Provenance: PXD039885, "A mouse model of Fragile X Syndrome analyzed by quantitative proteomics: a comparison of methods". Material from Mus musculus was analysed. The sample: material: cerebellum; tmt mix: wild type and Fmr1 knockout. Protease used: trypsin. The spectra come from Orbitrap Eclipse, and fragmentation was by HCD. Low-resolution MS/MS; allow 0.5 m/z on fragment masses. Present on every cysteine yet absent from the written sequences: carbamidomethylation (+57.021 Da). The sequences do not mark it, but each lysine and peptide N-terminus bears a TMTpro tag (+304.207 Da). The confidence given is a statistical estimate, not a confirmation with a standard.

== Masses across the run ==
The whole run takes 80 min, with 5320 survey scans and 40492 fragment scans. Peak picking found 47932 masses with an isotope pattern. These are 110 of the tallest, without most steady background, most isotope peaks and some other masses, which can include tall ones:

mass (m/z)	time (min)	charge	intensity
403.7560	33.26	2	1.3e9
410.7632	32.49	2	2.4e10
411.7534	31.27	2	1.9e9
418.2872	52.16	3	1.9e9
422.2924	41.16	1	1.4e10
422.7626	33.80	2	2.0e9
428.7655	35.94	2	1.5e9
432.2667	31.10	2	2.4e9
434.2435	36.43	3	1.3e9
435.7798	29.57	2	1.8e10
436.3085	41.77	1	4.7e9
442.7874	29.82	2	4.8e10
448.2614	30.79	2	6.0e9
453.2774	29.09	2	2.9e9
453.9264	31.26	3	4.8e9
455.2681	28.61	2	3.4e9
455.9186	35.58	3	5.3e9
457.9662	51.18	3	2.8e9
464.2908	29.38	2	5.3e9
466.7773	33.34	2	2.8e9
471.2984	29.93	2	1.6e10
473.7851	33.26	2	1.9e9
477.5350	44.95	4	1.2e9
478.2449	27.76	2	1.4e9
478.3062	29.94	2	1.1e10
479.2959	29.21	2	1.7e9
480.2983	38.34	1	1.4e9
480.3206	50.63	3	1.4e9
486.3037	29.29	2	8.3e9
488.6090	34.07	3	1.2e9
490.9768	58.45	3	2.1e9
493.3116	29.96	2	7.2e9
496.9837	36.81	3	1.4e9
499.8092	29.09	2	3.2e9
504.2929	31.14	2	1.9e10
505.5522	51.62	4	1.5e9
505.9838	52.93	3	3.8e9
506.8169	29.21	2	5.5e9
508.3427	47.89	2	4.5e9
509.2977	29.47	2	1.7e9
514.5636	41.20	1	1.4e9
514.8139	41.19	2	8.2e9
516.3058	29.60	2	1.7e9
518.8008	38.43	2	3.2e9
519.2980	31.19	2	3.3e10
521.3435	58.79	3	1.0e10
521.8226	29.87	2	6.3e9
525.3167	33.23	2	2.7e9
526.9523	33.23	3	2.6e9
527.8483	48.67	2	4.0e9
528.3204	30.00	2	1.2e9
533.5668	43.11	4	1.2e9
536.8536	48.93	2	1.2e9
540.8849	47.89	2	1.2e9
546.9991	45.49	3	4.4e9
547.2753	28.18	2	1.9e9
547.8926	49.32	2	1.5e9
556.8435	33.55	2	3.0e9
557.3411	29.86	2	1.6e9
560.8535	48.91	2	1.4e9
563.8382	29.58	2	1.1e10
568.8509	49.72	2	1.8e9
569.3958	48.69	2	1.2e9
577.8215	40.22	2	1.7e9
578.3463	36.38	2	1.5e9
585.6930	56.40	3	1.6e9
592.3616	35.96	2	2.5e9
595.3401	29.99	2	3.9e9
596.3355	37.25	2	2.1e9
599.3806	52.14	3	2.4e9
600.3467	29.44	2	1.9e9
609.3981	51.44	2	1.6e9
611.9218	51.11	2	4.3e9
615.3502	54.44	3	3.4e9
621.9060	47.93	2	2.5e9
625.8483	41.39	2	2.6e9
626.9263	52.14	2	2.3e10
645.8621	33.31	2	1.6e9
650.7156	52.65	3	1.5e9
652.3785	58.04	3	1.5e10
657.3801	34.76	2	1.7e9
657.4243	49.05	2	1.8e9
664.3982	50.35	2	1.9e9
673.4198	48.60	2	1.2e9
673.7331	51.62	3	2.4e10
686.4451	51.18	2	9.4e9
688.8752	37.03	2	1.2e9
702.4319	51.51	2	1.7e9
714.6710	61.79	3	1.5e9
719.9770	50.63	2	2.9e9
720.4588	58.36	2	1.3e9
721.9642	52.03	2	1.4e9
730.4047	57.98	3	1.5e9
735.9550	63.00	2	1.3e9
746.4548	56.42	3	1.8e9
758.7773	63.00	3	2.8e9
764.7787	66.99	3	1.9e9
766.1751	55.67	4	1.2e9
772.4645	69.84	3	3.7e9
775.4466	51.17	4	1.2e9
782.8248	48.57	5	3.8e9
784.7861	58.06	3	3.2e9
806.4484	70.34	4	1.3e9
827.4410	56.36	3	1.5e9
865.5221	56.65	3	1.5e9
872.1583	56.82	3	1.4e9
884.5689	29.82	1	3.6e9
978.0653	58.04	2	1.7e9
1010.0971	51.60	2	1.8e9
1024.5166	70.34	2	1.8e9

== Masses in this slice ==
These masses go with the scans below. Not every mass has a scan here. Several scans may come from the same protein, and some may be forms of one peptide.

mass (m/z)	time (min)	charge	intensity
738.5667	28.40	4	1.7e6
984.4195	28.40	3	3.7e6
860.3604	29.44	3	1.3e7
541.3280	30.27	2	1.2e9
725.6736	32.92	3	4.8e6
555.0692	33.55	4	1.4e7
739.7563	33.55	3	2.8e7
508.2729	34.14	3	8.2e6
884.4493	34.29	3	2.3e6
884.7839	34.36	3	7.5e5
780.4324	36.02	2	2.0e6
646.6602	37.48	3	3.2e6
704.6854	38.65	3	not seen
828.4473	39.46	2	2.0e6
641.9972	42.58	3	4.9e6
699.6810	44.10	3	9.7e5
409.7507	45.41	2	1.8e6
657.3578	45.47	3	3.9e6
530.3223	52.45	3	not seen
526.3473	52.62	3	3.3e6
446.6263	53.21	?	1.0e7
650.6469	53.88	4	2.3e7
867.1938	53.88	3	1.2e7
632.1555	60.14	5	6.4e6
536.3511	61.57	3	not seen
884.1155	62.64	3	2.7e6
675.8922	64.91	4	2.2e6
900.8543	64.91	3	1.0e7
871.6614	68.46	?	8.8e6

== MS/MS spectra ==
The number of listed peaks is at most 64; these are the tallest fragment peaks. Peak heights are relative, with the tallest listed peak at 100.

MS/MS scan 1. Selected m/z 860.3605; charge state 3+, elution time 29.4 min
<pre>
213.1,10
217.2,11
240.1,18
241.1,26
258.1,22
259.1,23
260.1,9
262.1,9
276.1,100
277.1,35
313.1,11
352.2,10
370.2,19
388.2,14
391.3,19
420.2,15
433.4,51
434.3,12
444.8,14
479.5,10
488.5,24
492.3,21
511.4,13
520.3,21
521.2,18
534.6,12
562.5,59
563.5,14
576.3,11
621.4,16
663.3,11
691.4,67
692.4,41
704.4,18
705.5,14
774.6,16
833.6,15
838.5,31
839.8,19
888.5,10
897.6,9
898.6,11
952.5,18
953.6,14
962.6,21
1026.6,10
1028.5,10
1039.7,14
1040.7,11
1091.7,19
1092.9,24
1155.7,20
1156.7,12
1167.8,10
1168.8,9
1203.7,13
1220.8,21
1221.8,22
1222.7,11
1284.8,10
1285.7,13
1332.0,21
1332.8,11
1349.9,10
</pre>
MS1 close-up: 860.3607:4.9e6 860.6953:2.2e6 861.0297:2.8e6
What each peak is: 276.1 = y2, 391.3 = y3, 492.3 = y4, 621.4 = y5, 897.6 = y7, 1026.6 = y8, 433.4 = b1, 562.5 = b2, 691.4 = b3, 838.5 = b4, 952.5 = b5, 1039.7 = b6, 1167.8 = b7, 434.3 = b1 isotope, 563.5 = b2 isotope, 1040.7 = b6 isotope
What it could be:
1. QEEM(+15.99)NSQQEEEEM(+15.99)ETDTR - 0.99
Protein: Splicing factor 3B subunit 2 (Sf3b2, Q3UJB0)

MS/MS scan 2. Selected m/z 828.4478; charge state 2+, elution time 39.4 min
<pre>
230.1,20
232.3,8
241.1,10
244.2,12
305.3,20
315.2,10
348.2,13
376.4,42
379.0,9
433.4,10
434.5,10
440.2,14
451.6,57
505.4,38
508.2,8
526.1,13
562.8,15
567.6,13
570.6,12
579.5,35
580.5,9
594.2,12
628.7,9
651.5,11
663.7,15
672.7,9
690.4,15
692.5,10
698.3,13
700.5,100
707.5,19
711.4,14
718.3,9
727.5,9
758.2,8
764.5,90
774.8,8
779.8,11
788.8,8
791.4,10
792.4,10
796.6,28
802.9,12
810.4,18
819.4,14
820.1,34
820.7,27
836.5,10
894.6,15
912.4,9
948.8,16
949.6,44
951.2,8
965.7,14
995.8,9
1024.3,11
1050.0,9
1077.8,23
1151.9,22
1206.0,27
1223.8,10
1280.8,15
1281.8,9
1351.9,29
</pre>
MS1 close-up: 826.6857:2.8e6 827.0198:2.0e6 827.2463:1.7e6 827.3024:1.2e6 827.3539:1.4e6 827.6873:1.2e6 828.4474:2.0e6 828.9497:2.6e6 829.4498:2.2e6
What each peak is: 451.6 = y1, 579.5 = y2, 707.5 = y3, 836.5 = y4, 965.7 = y5, 1151.9 = y6, 1280.8 = y7, 376.4 = b1, 505.4 = b2, 949.6 = b5, 1077.8 = b6, 433.4 = y1-H2O, 348.2 = a1, 663.7 = a3, 580.5 = y2 isotope, 1281.8 = y7 isotope
What it could be:
1. AEWEEQQK - 0.99
Protein: U2 small nuclear ribonucleoprotein auxiliary factor 35 kDa subunit-related protein 2-like (Zrsr2-ps1, Q64707)

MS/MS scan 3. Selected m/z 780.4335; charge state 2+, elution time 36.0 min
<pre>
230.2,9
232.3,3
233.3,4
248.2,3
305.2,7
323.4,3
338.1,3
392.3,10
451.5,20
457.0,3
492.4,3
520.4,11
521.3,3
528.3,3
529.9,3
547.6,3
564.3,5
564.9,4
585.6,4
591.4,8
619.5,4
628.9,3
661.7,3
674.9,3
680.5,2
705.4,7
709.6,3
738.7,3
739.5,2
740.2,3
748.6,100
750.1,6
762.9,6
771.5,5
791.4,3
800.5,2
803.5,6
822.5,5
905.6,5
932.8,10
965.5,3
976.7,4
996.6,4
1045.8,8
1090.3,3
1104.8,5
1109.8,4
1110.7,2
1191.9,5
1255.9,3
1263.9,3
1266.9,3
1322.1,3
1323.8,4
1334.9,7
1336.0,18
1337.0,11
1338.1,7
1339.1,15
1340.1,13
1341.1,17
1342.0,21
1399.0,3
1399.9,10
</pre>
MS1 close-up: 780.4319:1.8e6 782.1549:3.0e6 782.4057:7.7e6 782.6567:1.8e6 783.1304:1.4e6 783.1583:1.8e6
What each peak is: 451.5 = y1, 564.3 = y2, 822.5 = y4, 392.3 = b1, 520.4 = b2, 591.4 = b3, 996.6 = b6, 492.4 = a2, 771.5 = p-H2O++, 521.3 = b2 isotope
What it could be:
1. SQAM(+15.99)EELK - 0.90
Protein: RNA polymerase-associated protein RTF1 homolog (Rtf1, A2AQ19)

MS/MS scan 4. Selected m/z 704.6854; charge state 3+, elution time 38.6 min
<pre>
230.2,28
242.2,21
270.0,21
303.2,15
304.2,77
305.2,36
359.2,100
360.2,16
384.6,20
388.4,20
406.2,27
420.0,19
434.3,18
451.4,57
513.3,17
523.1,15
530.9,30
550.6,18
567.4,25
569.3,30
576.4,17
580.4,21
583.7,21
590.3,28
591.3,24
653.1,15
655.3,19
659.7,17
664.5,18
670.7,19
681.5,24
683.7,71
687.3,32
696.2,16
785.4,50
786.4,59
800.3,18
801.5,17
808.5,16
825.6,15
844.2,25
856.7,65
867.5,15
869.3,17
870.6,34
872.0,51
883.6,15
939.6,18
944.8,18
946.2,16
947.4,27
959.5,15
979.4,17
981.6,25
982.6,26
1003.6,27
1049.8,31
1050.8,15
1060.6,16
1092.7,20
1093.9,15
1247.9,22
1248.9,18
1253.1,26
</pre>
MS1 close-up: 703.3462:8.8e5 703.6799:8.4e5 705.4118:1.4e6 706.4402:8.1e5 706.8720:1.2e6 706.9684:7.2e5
What each peak is: 451.4 = y1, 580.4 = y2, 681.5 = y3, 825.6 = y5, 939.6 = y6, 567.4 = b2, 959.5 = b5, 1060.6 = b6, 530.9 = b6++, 434.3 = y1-NH3, 808.5 = y5-NH3
What it could be:
1. DM(+15.99)YNDTLNGSTEK - 0.99
Protein: KH domain-containing RNA-binding protein QKI (Qki, Q9QYS9)

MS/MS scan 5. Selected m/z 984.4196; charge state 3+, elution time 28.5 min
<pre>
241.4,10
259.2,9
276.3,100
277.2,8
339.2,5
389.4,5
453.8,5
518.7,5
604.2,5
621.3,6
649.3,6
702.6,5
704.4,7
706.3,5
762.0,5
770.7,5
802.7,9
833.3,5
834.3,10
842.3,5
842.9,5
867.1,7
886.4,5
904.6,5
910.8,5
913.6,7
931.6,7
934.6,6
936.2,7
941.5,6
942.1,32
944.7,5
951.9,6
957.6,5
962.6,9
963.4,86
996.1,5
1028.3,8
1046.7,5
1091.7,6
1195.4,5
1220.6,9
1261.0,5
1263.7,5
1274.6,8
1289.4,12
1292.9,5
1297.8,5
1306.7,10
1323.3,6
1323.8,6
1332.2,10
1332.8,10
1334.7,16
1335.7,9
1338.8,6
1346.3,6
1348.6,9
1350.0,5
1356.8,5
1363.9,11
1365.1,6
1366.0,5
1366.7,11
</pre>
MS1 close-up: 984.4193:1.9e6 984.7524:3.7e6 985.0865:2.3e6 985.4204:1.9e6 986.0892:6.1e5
Compared with scan 1, the neutral mass is about 372.18 Da heavier. The peaks in common include that scan's y2 and y5. Moved by the same mass: scan 1's b2 to 934.6 (b5 here).
What each peak is: 276.3 = y2, 621.3 = y5, 339.2 = b3++, 934.6 = b5, 963.4 = b13++, 1028.3 = b14++, 1338.8 = b19++, 259.2 = y2-NH3, 604.2 = y5-NH3, 1306.7 = b8-H2O, 649.3 = a3, 834.3 = b11++ or y20-H2O+++
What it could be:
1. ESRQEEM(+15.99)NSQQEEEEM(+15.99)ETDTR - 0.99
Protein: Splicing factor 3B subunit 2 (Sf3b2, Q3UJB0)

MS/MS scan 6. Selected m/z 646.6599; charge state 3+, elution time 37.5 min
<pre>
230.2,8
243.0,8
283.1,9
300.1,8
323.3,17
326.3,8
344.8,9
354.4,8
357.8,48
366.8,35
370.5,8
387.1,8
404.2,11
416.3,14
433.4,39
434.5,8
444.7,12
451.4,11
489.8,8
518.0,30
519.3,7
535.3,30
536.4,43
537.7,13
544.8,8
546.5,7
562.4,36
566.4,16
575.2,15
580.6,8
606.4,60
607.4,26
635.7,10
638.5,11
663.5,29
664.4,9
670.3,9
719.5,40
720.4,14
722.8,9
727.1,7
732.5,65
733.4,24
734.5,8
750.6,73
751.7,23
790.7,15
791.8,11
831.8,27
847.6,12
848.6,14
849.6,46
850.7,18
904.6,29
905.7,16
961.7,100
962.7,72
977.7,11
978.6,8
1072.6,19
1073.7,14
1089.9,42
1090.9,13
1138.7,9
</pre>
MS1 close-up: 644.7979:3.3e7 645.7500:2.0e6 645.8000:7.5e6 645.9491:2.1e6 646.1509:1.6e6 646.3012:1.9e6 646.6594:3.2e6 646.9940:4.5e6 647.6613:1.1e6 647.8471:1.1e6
What each peak is: 404.2 = y3, 535.3 = y4, 606.4 = y5, 719.5 = y6, 847.6 = y8, 904.6 = y9, 961.7 = y10, 638.5 = y13++, 433.4 = b1, 562.4 = b2, 663.5 = b3, 750.6 = b4, 849.6 = b5, 977.7 = b6, 518.0 = b7++, 546.5 = b8++, 575.2 = b9++, 1072.6 = y11-NH3, 732.5 = b4-H2O, 537.7 = b8-H2O++, 434.5 = b1 isotope, 607.4 = y5 isotope, 664.4 = b3 isotope, 720.4 = y6 isotope, 733.4 = b4-H2O isotope, 751.7 = b4 isotope, 850.7 = b5 isotope, 905.7 = y9 isotope, 962.7 = y10 isotope, 978.6 = b6 isotope, 1073.7 = y11-NH3 isotope
What it could be:
1. QETSVQGGGALAMNDR - 0.99
Protein: Inner nuclear membrane protein Man1 (Lemd3, Q9WU40)

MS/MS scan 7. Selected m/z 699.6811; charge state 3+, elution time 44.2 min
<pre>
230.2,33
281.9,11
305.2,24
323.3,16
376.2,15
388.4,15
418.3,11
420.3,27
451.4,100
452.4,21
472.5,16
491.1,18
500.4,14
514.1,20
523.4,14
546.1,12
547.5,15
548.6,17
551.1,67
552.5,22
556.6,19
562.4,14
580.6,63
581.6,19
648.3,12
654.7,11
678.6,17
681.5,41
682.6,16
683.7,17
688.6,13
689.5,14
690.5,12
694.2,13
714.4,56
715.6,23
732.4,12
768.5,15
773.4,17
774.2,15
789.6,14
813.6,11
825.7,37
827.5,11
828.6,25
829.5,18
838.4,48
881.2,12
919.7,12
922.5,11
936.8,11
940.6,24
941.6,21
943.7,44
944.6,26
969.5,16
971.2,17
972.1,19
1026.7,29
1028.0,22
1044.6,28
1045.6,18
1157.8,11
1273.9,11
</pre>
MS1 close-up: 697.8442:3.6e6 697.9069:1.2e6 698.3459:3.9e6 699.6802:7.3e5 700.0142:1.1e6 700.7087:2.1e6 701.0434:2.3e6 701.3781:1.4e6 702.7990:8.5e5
Relative to scan 4, the neutral mass is about 15.01 Da lighter. The peaks in common include scan 4's y1, y2, y3 and y5.
What each peak is: 451.4 = y1, 580.6 = y2, 681.5 = y3, 768.5 = y4, 825.7 = y5, 940.6 = y6, 420.3 = b1, 551.1 = b2, 714.4 = b3, 828.6 = b4, 943.7 = b5, 1044.6 = b6, 1157.8 = b7, 452.4 = y1 isotope, 581.6 = y2 isotope, 682.6 = y3 isotope, 715.6 = b3 isotope, 944.6 = b5 isotope, 1045.6 = b6 isotope
What it could be:
1. DMYNDTLN(+0.98)GSTEK - 0.95
Protein: KH domain-containing RNA-binding protein QKI (Qki, Q9QYS9)

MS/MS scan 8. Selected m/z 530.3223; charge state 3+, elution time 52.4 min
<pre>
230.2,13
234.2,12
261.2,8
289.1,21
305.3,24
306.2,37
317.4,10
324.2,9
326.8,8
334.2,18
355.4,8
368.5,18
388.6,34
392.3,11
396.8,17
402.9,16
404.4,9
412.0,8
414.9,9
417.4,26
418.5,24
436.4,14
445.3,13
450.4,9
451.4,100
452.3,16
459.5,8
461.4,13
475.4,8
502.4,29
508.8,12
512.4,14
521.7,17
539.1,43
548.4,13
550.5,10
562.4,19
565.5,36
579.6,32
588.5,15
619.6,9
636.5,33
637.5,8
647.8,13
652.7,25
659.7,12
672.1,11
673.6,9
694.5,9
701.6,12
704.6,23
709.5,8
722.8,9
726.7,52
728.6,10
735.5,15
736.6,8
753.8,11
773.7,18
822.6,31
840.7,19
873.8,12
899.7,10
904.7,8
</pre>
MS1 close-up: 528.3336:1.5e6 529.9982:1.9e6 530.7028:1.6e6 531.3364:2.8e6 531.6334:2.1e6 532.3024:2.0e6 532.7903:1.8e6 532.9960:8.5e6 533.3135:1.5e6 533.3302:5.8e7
What each peak is: 451.4 = y1, 565.5 = y2, 636.5 = y3, 392.3 = b1, 840.7 = b5, 548.4 = y2-NH3, 452.3 = y1 isotope, 637.5 = y3 isotope
What it could be:
1. SFITSIANK - 0.95
Protein: Dihydropyrimidine dehydrogenase [NADP(+)] (Dpyd, Q8CHR6)

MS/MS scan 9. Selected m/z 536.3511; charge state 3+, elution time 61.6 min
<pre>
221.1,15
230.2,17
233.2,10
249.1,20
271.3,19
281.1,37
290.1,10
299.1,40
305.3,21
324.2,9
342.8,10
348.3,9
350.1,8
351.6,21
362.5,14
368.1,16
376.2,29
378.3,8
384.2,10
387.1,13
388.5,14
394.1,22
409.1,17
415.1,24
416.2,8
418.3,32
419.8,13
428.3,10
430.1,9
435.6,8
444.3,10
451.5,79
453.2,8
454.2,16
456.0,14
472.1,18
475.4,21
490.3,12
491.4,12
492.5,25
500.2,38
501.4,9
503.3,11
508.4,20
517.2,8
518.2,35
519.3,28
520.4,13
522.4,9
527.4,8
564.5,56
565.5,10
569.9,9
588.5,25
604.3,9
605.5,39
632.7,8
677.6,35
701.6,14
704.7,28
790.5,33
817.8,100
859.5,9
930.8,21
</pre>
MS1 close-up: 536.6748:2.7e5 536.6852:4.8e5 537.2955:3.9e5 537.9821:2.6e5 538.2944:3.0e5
What each peak is: 451.5 = y1, 564.5 = y2, 677.6 = y3, 790.5 = y4, 453.2 = y5++, 418.3 = b1, 475.4 = b2, 588.5 = b3, 817.8 = b5, 930.8 = b6, 522.4 = b7++, 565.5 = y2 isotope
What it could be:
1. LGLNDILIK - 0.99
Protein: Stonin-2 (Ston2, Q8BZ60)

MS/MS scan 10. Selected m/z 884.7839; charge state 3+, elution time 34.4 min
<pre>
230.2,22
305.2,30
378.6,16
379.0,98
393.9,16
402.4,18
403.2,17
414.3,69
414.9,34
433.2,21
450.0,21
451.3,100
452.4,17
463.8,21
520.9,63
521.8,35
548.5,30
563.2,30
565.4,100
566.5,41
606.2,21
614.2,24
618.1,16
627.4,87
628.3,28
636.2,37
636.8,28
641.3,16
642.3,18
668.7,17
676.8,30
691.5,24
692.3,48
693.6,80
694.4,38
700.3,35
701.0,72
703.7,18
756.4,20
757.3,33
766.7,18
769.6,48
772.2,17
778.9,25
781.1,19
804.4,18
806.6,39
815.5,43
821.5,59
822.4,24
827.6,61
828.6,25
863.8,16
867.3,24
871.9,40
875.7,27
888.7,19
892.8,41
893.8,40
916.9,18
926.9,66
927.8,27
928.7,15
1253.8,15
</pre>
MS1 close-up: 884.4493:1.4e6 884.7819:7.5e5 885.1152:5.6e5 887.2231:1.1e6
What each peak is: 451.3 = y1, 565.4 = y2, 693.6 = y3, 821.5 = y4, 892.8 = y5, 806.6 = y11++, 863.8 = y12++, 433.2 = b1, 756.4 = b4, 379.0 = b4++, 827.6 = b5, 414.3 = b5++, 463.8 = b6++, 520.9 = b7++, 636.2 = b9++, 700.3 = b10++, 548.5 = y2-NH3, 691.5 = y9++ or b10-H2O++, 452.4 = y1 isotope, 566.5 = y2 isotope, 694.4 = y3 isotope, 822.4 = y4 isotope, 828.6 = b5 isotope
What it could be:
1. QAHDAVNTEECSLAQQNK isolated at M+1 - 0.99
Protein: DmX-like protein 1 (Dmxl1, Q6PNC0)

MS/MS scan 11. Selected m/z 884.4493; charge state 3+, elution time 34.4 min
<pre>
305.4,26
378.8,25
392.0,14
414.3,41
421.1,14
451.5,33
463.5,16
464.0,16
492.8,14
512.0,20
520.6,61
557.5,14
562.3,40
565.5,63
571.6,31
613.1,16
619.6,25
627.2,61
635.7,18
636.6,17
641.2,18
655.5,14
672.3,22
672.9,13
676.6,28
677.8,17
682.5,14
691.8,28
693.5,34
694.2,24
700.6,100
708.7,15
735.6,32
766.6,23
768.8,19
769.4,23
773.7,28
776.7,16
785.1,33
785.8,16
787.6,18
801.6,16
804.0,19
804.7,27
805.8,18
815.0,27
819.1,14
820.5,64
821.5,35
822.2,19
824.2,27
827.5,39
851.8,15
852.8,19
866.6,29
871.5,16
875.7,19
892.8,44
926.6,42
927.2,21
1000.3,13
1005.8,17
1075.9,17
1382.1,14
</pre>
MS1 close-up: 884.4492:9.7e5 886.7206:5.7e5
What each peak is: 451.5 = y1, 565.5 = y2, 693.5 = y3, 378.8 = b4++, 827.5 = b5, 414.3 = b5++, 926.6 = b6, 464.0 = b6++, 571.6 = b8++, 700.6 = b10++, 824.2 = b12++, 682.5 = y9-H2O++, 815.0 = b12-H2O++, 871.5 = b13-H2O++, 627.2 = y8++ or b9-H2O++
What it could be:
1. QAHDAVNTEECSLAQQNK - 0.99
Protein: DmX-like protein 1 (Dmxl1, Q6PNC0)

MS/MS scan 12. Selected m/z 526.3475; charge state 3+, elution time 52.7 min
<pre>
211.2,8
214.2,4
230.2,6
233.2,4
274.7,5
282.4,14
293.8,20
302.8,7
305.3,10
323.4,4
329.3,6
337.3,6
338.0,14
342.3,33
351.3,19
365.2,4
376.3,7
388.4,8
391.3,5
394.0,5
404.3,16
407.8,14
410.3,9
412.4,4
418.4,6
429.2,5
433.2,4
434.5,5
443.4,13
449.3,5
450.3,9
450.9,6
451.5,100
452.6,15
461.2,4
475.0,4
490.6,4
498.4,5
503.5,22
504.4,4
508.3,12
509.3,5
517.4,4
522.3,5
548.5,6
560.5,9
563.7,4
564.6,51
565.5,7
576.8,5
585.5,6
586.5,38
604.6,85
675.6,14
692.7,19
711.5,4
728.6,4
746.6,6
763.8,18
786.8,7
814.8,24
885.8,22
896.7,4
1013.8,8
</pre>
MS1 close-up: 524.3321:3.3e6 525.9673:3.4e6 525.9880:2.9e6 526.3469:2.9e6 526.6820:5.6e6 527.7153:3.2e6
What each peak is: 451.5 = y1, 564.6 = y2, 692.7 = y3, 763.8 = y4, 404.3 = b1, 503.5 = b2, 604.6 = b3, 351.3 = b4++, 814.8 = b5, 407.8 = b5++, 885.8 = b6, 443.4 = b6++, 1013.8 = b7, 675.6 = y3-NH3, 586.5 = b3-H2O, 342.3 = b4-H2O++, 452.6 = y1 isotope, 504.4 = b2 isotope, 565.5 = y2 isotope
What it could be:
1. VVTPLAQIK - 0.99
Protein: BCAS3 microtubule associated cell migration factor (Bcas3, Q8CCN5)

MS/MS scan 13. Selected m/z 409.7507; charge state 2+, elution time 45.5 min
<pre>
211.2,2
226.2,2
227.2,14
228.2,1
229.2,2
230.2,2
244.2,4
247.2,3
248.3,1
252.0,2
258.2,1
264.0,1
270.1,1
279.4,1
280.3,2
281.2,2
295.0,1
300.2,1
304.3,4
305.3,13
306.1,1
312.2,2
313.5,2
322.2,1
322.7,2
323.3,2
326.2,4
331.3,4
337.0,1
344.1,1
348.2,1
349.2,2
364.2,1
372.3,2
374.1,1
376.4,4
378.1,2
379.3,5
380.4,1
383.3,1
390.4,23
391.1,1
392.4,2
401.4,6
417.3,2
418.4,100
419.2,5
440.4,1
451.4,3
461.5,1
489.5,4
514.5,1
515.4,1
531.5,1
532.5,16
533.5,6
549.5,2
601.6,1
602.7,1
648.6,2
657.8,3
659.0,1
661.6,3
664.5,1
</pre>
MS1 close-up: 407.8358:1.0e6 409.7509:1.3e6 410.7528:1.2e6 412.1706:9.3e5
What each peak is: none made
What it could be: no confident match

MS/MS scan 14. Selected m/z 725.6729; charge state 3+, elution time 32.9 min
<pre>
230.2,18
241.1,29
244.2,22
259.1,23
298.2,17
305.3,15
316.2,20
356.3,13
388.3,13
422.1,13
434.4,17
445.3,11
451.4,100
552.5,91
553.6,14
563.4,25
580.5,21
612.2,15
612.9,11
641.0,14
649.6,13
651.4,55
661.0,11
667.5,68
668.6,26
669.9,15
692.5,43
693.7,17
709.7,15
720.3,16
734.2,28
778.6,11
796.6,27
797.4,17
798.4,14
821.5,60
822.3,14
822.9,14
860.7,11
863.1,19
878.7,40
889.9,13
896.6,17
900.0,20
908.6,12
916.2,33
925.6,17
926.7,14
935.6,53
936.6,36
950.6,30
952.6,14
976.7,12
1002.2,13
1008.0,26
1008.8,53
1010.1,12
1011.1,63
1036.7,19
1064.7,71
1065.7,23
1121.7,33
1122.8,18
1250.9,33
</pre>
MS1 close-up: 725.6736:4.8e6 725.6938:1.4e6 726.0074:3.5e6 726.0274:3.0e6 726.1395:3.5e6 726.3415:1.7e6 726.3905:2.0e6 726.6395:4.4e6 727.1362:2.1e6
What each peak is: 451.4 = y1, 552.5 = y2, 667.5 = y3, 796.6 = y4, 925.6 = y5, 649.6 = y9++, 434.4 = b1, 563.4 = b2, 692.5 = b3, 821.5 = b4, 878.7 = b5, 935.6 = b6, 1064.7 = b7, 1121.7 = b8, 778.6 = y4-H2O, 908.6 = y5-NH3, 553.6 = y2 isotope, 668.6 = y3 isotope, 797.4 = y4 isotope, 936.6 = b6 isotope, 1065.7 = b7 isotope, 1122.8 = b8 isotope
What it could be:
1. EEEEGGEGEEEDTK - 0.99
Protein: Neurofilament light polypeptide (Nefl, P08551)

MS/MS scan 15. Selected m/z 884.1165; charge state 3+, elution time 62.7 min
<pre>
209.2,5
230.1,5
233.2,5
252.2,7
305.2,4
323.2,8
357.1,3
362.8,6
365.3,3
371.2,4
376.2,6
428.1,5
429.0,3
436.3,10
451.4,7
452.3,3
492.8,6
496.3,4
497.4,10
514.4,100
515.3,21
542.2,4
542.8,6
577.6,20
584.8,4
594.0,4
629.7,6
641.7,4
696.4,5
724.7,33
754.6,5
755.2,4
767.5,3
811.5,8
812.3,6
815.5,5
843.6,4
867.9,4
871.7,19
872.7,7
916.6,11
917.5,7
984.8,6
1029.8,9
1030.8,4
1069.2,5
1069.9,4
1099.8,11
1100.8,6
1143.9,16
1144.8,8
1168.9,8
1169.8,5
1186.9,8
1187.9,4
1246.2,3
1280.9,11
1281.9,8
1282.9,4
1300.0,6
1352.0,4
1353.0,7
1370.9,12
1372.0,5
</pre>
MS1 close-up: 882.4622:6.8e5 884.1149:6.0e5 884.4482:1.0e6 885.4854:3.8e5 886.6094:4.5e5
What each peak is: 514.4 = y5, 629.7 = y6, 815.5 = y7, 916.6 = y8, 1029.8 = y9, 1143.9 = y10, 1280.9 = y11, 1352.0 = y12, 577.6 = b3, 724.7 = b4, 871.7 = b5, 984.8 = b6, 1099.8 = b7, 1186.9 = b8, 1300.0 = b9, 1370.9 = b10, 754.6 = b11++, 811.5 = b12++, 497.4 = y5-NH3, 1168.9 = b8-H2O, 1353.0 = b10-H2O, 515.3 = y5 isotope, 872.7 = b5 isotope, 917.5 = y8 isotope, 1030.8 = y9 isotope, 1100.8 = b7 isotope, 1144.8 = y10 isotope, 1187.9 = b8 isotope, 1372.0 = b10 isotope
What it could be:
1. SGQFFLDSIAHNITWDPAGNR - 0.99
Protein: DmX-like protein 1 (Dmxl1, Q6PNC0)

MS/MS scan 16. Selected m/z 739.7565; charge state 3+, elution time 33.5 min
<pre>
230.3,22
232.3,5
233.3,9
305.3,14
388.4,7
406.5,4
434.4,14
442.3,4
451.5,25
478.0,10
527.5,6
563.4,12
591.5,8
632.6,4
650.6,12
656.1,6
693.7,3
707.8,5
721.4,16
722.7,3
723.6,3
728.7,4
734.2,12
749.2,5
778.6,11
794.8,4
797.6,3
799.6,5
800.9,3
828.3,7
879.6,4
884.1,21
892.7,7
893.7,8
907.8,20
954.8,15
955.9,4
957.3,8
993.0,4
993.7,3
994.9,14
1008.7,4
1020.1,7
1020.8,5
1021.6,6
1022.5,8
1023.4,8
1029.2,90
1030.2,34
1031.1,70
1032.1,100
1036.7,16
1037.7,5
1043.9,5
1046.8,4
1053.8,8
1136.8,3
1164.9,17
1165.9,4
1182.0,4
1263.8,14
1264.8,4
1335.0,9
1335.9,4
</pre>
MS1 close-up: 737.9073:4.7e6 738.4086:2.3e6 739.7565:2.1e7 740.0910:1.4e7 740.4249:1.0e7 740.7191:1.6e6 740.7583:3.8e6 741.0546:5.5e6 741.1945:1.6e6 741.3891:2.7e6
What each peak is: 451.5 = y1, 954.8 = y3, 478.0 = y3++, 1053.8 = y4, 527.5 = y4++, 1182.0 = y5, 656.1 = y6++, 749.2 = y8++, 828.3 = y10++, 892.7 = y11++, 434.4 = b1, 563.4 = b2, 650.6 = b3, 778.6 = b5, 907.8 = b6, 1036.7 = b7, 1263.8 = b9, 1335.0 = b10, 406.5 = a1, 1164.9 = b8 or y5-NH3, 734.2 = p-H2O+++, 955.9 = y3 isotope, 1037.7 = b7 isotope, 1264.8 = b9 isotope, 1335.9 = b10 isotope
What it could be:
1. EESAGEEQVAKK - 0.99
Protein: Neurofilament light polypeptide (Nefl, P08551)

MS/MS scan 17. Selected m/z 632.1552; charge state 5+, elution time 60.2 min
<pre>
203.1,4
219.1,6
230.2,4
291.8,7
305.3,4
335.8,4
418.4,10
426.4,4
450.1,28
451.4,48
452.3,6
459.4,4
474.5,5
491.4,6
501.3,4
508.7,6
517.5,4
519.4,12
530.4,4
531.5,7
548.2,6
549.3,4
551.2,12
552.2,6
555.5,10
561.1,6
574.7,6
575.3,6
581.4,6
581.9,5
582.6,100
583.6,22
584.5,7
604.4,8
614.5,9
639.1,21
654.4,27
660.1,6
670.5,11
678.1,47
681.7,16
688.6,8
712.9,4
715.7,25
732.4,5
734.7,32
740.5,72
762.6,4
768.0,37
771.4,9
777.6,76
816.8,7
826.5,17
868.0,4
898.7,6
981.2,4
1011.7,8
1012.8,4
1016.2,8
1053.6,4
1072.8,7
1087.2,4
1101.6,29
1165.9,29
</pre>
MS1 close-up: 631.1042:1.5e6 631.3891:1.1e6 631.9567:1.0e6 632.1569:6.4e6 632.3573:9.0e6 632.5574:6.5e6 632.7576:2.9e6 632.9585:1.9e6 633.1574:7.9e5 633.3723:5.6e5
What each peak is: 451.4 = y1, 582.6 = y2, 291.8 = y2++, 418.4 = b1, 555.5 = b2, 670.5 = b3, 335.8 = b3++, 898.7 = b5, 450.1 = b5++, 1011.7 = b6, 639.1 = b8++, 688.6 = b9++, 654.4 = b14+++, 1016.2 = b15++, 678.1 = b15+++, 1072.8 = b16++, 715.7 = b16+++, 1101.6 = b17++, 734.7 = b17+++, 777.6 = b18+++, 826.5 = b19+++, 452.3 = y1 isotope, 583.6 = y2 isotope, 1012.8 = b6 isotope
What it could be:
1. LHDVELHQVAERVEALGQFVMK - 0.99
Protein: Guanine nucleotide-binding protein subunit beta-5 (Gnb5, P62881)

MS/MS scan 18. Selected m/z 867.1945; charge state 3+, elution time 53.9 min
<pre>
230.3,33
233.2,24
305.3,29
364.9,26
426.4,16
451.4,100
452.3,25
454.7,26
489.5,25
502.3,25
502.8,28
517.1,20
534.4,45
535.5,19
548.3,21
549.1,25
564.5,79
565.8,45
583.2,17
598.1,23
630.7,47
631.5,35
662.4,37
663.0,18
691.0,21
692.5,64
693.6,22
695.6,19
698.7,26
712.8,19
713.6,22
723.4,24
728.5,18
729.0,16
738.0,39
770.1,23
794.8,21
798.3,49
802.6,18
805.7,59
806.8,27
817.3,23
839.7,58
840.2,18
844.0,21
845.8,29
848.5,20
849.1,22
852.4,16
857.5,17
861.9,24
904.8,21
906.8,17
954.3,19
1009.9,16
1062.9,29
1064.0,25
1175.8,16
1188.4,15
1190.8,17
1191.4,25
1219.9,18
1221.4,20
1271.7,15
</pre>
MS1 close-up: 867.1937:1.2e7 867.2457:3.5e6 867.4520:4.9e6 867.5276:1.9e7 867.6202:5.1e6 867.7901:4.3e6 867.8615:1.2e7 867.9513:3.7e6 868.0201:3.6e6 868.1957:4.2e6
What each peak is: 451.4 = y1, 564.5 = y2, 692.5 = y3, 805.7 = y4, 904.8 = y5, 1062.9 = y7, 1175.8 = y8, 426.4 = b2++, 598.1 = b5++, 662.4 = b6++, 798.3 = b9++, 848.5 = b10++, 839.7 = b10-H2O++, 452.3 = y1 isotope, 693.6 = y3 isotope, 806.8 = y4 isotope
What it could be:
1. KNPM(+15.99)VETLGTVLQLK - 0.99
Protein: Tyrosine-protein phosphatase non-receptor type 11 (Ptpn11, P35235)

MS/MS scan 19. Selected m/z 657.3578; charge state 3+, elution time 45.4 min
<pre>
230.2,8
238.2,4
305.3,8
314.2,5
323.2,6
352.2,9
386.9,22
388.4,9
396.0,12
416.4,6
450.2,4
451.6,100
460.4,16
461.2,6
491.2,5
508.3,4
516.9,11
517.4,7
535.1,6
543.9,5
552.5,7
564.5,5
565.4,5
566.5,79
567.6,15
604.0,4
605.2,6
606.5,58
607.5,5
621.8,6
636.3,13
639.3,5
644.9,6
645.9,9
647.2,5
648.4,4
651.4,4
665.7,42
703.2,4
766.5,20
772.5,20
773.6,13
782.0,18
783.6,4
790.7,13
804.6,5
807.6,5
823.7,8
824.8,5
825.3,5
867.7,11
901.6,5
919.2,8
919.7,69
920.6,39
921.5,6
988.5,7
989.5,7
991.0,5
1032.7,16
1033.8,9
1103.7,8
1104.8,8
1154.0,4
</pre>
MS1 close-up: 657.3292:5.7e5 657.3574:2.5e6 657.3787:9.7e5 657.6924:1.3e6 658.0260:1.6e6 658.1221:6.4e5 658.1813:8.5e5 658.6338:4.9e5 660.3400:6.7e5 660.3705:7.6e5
What each peak is: 451.6 = y1, 566.5 = y2, 665.7 = y3, 867.7 = y5, 606.5 = b3, 396.0 = b5++, 919.7 = b6, 460.4 = b6++, 1032.7 = b7, 516.9 = b7++, 1103.7 = b8, 552.5 = b8++, 703.2 = b11++, 772.5 = b5-H2O, 567.6 = y2 isotope, 607.5 = b3 isotope, 773.6 = b5-H2O isotope, 920.6 = b6 isotope, 1033.8 = b7 isotope
What it could be:
1. GEDPSELATTVDK - 0.99
Protein: LEM domain-containing protein 2 (Lemd2, Q6DVA0)

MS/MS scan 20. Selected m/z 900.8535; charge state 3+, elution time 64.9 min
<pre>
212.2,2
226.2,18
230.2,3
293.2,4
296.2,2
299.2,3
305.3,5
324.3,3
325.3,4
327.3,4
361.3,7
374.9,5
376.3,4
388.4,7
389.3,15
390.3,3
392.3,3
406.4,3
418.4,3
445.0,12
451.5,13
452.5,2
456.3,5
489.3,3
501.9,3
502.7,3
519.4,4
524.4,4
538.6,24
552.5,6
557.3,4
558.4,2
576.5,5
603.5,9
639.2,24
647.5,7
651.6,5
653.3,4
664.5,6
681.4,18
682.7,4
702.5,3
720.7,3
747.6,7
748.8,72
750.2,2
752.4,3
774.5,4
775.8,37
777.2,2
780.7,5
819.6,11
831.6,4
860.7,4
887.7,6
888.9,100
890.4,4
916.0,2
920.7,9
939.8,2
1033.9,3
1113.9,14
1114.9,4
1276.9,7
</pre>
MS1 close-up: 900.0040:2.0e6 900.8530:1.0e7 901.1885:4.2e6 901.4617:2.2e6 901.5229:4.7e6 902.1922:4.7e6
What each peak is: 451.5 = y1, 226.2 = y1++, 538.6 = y2, 651.6 = y3, 748.8 = y4, 819.6 = y5, 920.7 = y6, 1033.9 = y7, 406.4 = b1, 519.4 = b2, 576.5 = b3, 647.5 = b4, 775.8 = b5, 888.9 = b6, 445.0 = b6++, 1113.9 = b8, 1276.9 = b9, 639.2 = b9++, 720.7 = b10++, 860.7 = a6, 452.5 = y1 isotope
What it could be:
1. TLGAQLPQYYEVLTAPISK - 0.99
Protein: Pyridine nucleotide-disulfide oxidoreductase domain-containing protein 2 (Pyroxd2, Q3U4I7)

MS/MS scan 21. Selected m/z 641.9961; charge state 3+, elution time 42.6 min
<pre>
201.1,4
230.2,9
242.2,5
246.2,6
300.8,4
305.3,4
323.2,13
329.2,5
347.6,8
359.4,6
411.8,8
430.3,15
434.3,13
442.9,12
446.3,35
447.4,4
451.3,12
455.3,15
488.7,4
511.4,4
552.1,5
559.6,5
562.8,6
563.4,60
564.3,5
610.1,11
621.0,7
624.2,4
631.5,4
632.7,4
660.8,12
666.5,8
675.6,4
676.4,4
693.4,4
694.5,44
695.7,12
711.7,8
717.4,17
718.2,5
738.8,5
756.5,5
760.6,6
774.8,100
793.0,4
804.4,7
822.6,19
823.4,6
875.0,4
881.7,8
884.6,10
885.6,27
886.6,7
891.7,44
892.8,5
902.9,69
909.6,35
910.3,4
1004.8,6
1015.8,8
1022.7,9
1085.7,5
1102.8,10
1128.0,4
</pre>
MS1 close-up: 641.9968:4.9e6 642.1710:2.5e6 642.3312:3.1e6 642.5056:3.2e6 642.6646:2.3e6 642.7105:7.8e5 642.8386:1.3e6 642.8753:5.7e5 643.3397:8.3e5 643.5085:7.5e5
What each peak is: 246.2 = y2, 430.3 = y4, 559.6 = y5, 660.8 = y6, 717.4 = y7, 902.9 = y9, 1015.8 = y10, 1102.8 = y11, 552.1 = y11++, 434.3 = b1, 563.4 = b2, 694.5 = b3, 822.6 = b4, 909.6 = b5, 455.3 = b5++, 1022.7 = b6, 884.6 = y9-H2O, 885.6 = y9-NH3, 442.9 = y9-H2O++, 891.7 = b5-H2O, 1004.8 = b6-H2O, 666.5 = a3, 774.8 = y8 or b12-H2O++, 564.3 = b2 isotope, 695.7 = b3 isotope, 823.4 = b4 isotope, 886.6 = y9-NH3 isotope, 892.8 = b5-H2O isotope
What it could be:
1. EEMQSLQGGTEAIAR - 0.99
Protein: Junction-mediating and -regulatory protein (Jmy, Q9QXM1)

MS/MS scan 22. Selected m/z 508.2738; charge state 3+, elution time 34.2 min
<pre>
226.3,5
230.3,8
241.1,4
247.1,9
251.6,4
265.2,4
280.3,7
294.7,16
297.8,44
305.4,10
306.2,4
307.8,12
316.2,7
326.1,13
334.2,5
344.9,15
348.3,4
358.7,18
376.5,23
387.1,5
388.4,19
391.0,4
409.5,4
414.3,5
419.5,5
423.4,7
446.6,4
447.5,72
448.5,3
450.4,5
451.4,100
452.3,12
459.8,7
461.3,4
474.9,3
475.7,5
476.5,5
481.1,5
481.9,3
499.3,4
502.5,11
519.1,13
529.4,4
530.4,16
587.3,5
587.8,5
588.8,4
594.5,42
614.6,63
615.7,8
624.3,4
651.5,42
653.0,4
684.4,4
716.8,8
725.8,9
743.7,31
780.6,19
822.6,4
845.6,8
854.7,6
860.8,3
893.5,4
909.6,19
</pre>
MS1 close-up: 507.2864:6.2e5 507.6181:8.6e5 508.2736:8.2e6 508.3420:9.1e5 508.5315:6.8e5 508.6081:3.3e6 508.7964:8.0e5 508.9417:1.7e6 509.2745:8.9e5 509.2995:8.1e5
What each peak is: 451.4 = y1, 614.6 = y2, 743.7 = y3, 376.5 = b1, 447.5 = b2, 594.5 = b3, 297.8 = b3++, 651.5 = b4, 780.6 = b5, 909.6 = b6, 419.5 = a2, 502.5 = p-H2O+++, 448.5 = b2 isotope, 452.3 = y1 isotope, 615.7 = y2 isotope
What it could be:
1. AAM(+15.99)GEEYK - 0.99
Protein: Tryptophan--tRNA ligase, cytoplasmic (Wars1, P32921)

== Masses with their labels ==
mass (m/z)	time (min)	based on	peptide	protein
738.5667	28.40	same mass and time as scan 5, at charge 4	ESRQEEM(+15.99)NSQQEEEEM(+15.99)ETDTR	Sf3b2
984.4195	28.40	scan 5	ESRQEEM(+15.99)NSQQEEEEM(+15.99)ETDTR	Sf3b2
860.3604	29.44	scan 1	QEEM(+15.99)NSQQEEEEM(+15.99)ETDTR	Sf3b2
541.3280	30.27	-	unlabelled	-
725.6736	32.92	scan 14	EEEEGGEGEEEDTK	Nefl
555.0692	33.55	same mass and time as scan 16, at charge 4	EESAGEEQVAKK	Nefl
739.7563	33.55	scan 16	EESAGEEQVAKK	Nefl
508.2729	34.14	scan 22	AAM(+15.99)GEEYK	Wars1
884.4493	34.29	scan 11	QAHDAVNTEECSLAQQNK	Dmxl1
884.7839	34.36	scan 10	QAHDAVNTEECSLAQQNK isolated at M+1	Dmxl1
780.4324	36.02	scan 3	SQAM(+15.99)EELK	Rtf1
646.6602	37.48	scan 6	QETSVQGGGALAMNDR	Lemd3
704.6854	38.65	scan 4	DM(+15.99)YNDTLNGSTEK	Qki
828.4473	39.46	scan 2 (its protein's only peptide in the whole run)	AEWEEQQK	Zrsr2-ps1 (rests on one peptide)
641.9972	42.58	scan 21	EEMQSLQGGTEAIAR	Jmy
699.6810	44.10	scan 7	DMYNDTLN(+0.98)GSTEK	Qki
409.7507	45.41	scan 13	unlabelled	-
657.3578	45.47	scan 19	GEDPSELATTVDK	Lemd2
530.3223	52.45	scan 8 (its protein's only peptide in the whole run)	SFITSIANK	Dpyd (rests on one peptide)
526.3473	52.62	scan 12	VVTPLAQIK	Bcas3
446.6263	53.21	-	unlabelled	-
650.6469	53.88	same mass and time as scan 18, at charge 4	KNPM(+15.99)VETLGTVLQLK	Ptpn11
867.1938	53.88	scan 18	KNPM(+15.99)VETLGTVLQLK	Ptpn11
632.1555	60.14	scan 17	LHDVELHQVAERVEALGQFVMK	Gnb5
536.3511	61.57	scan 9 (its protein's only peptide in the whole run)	LGLNDILIK	Ston2 (rests on one peptide)
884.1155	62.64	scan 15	SGQFFLDSIAHNITWDPAGNR	Dmxl1
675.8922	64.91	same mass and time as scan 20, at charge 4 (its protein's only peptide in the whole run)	TLGAQLPQYYEVLTAPISK	Pyroxd2 (rests on one peptide)
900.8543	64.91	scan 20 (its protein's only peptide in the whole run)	TLGAQLPQYYEVLTAPISK	Pyroxd2 (rests on one peptide)
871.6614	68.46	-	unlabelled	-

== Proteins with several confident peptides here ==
- Scans 1 and 5: 2 peptides of Splicing factor 3B subunit 2 (Sf3b2, Q3UJB0). These scans cover residues 264-284 of its 878 residues.
- Scans 10, 11 and 15: 2 peptides of DmX-like protein 1 (Dmxl1, Q6PNC0). These scans cover residues 104-124 and 669-686 of its 3013 residues.
- Scans 14 and 16: 2 peptides of Neurofilament light polypeptide (Nefl, P08551). These scans cover residues 508-521 and 530-541 of its 543 residues.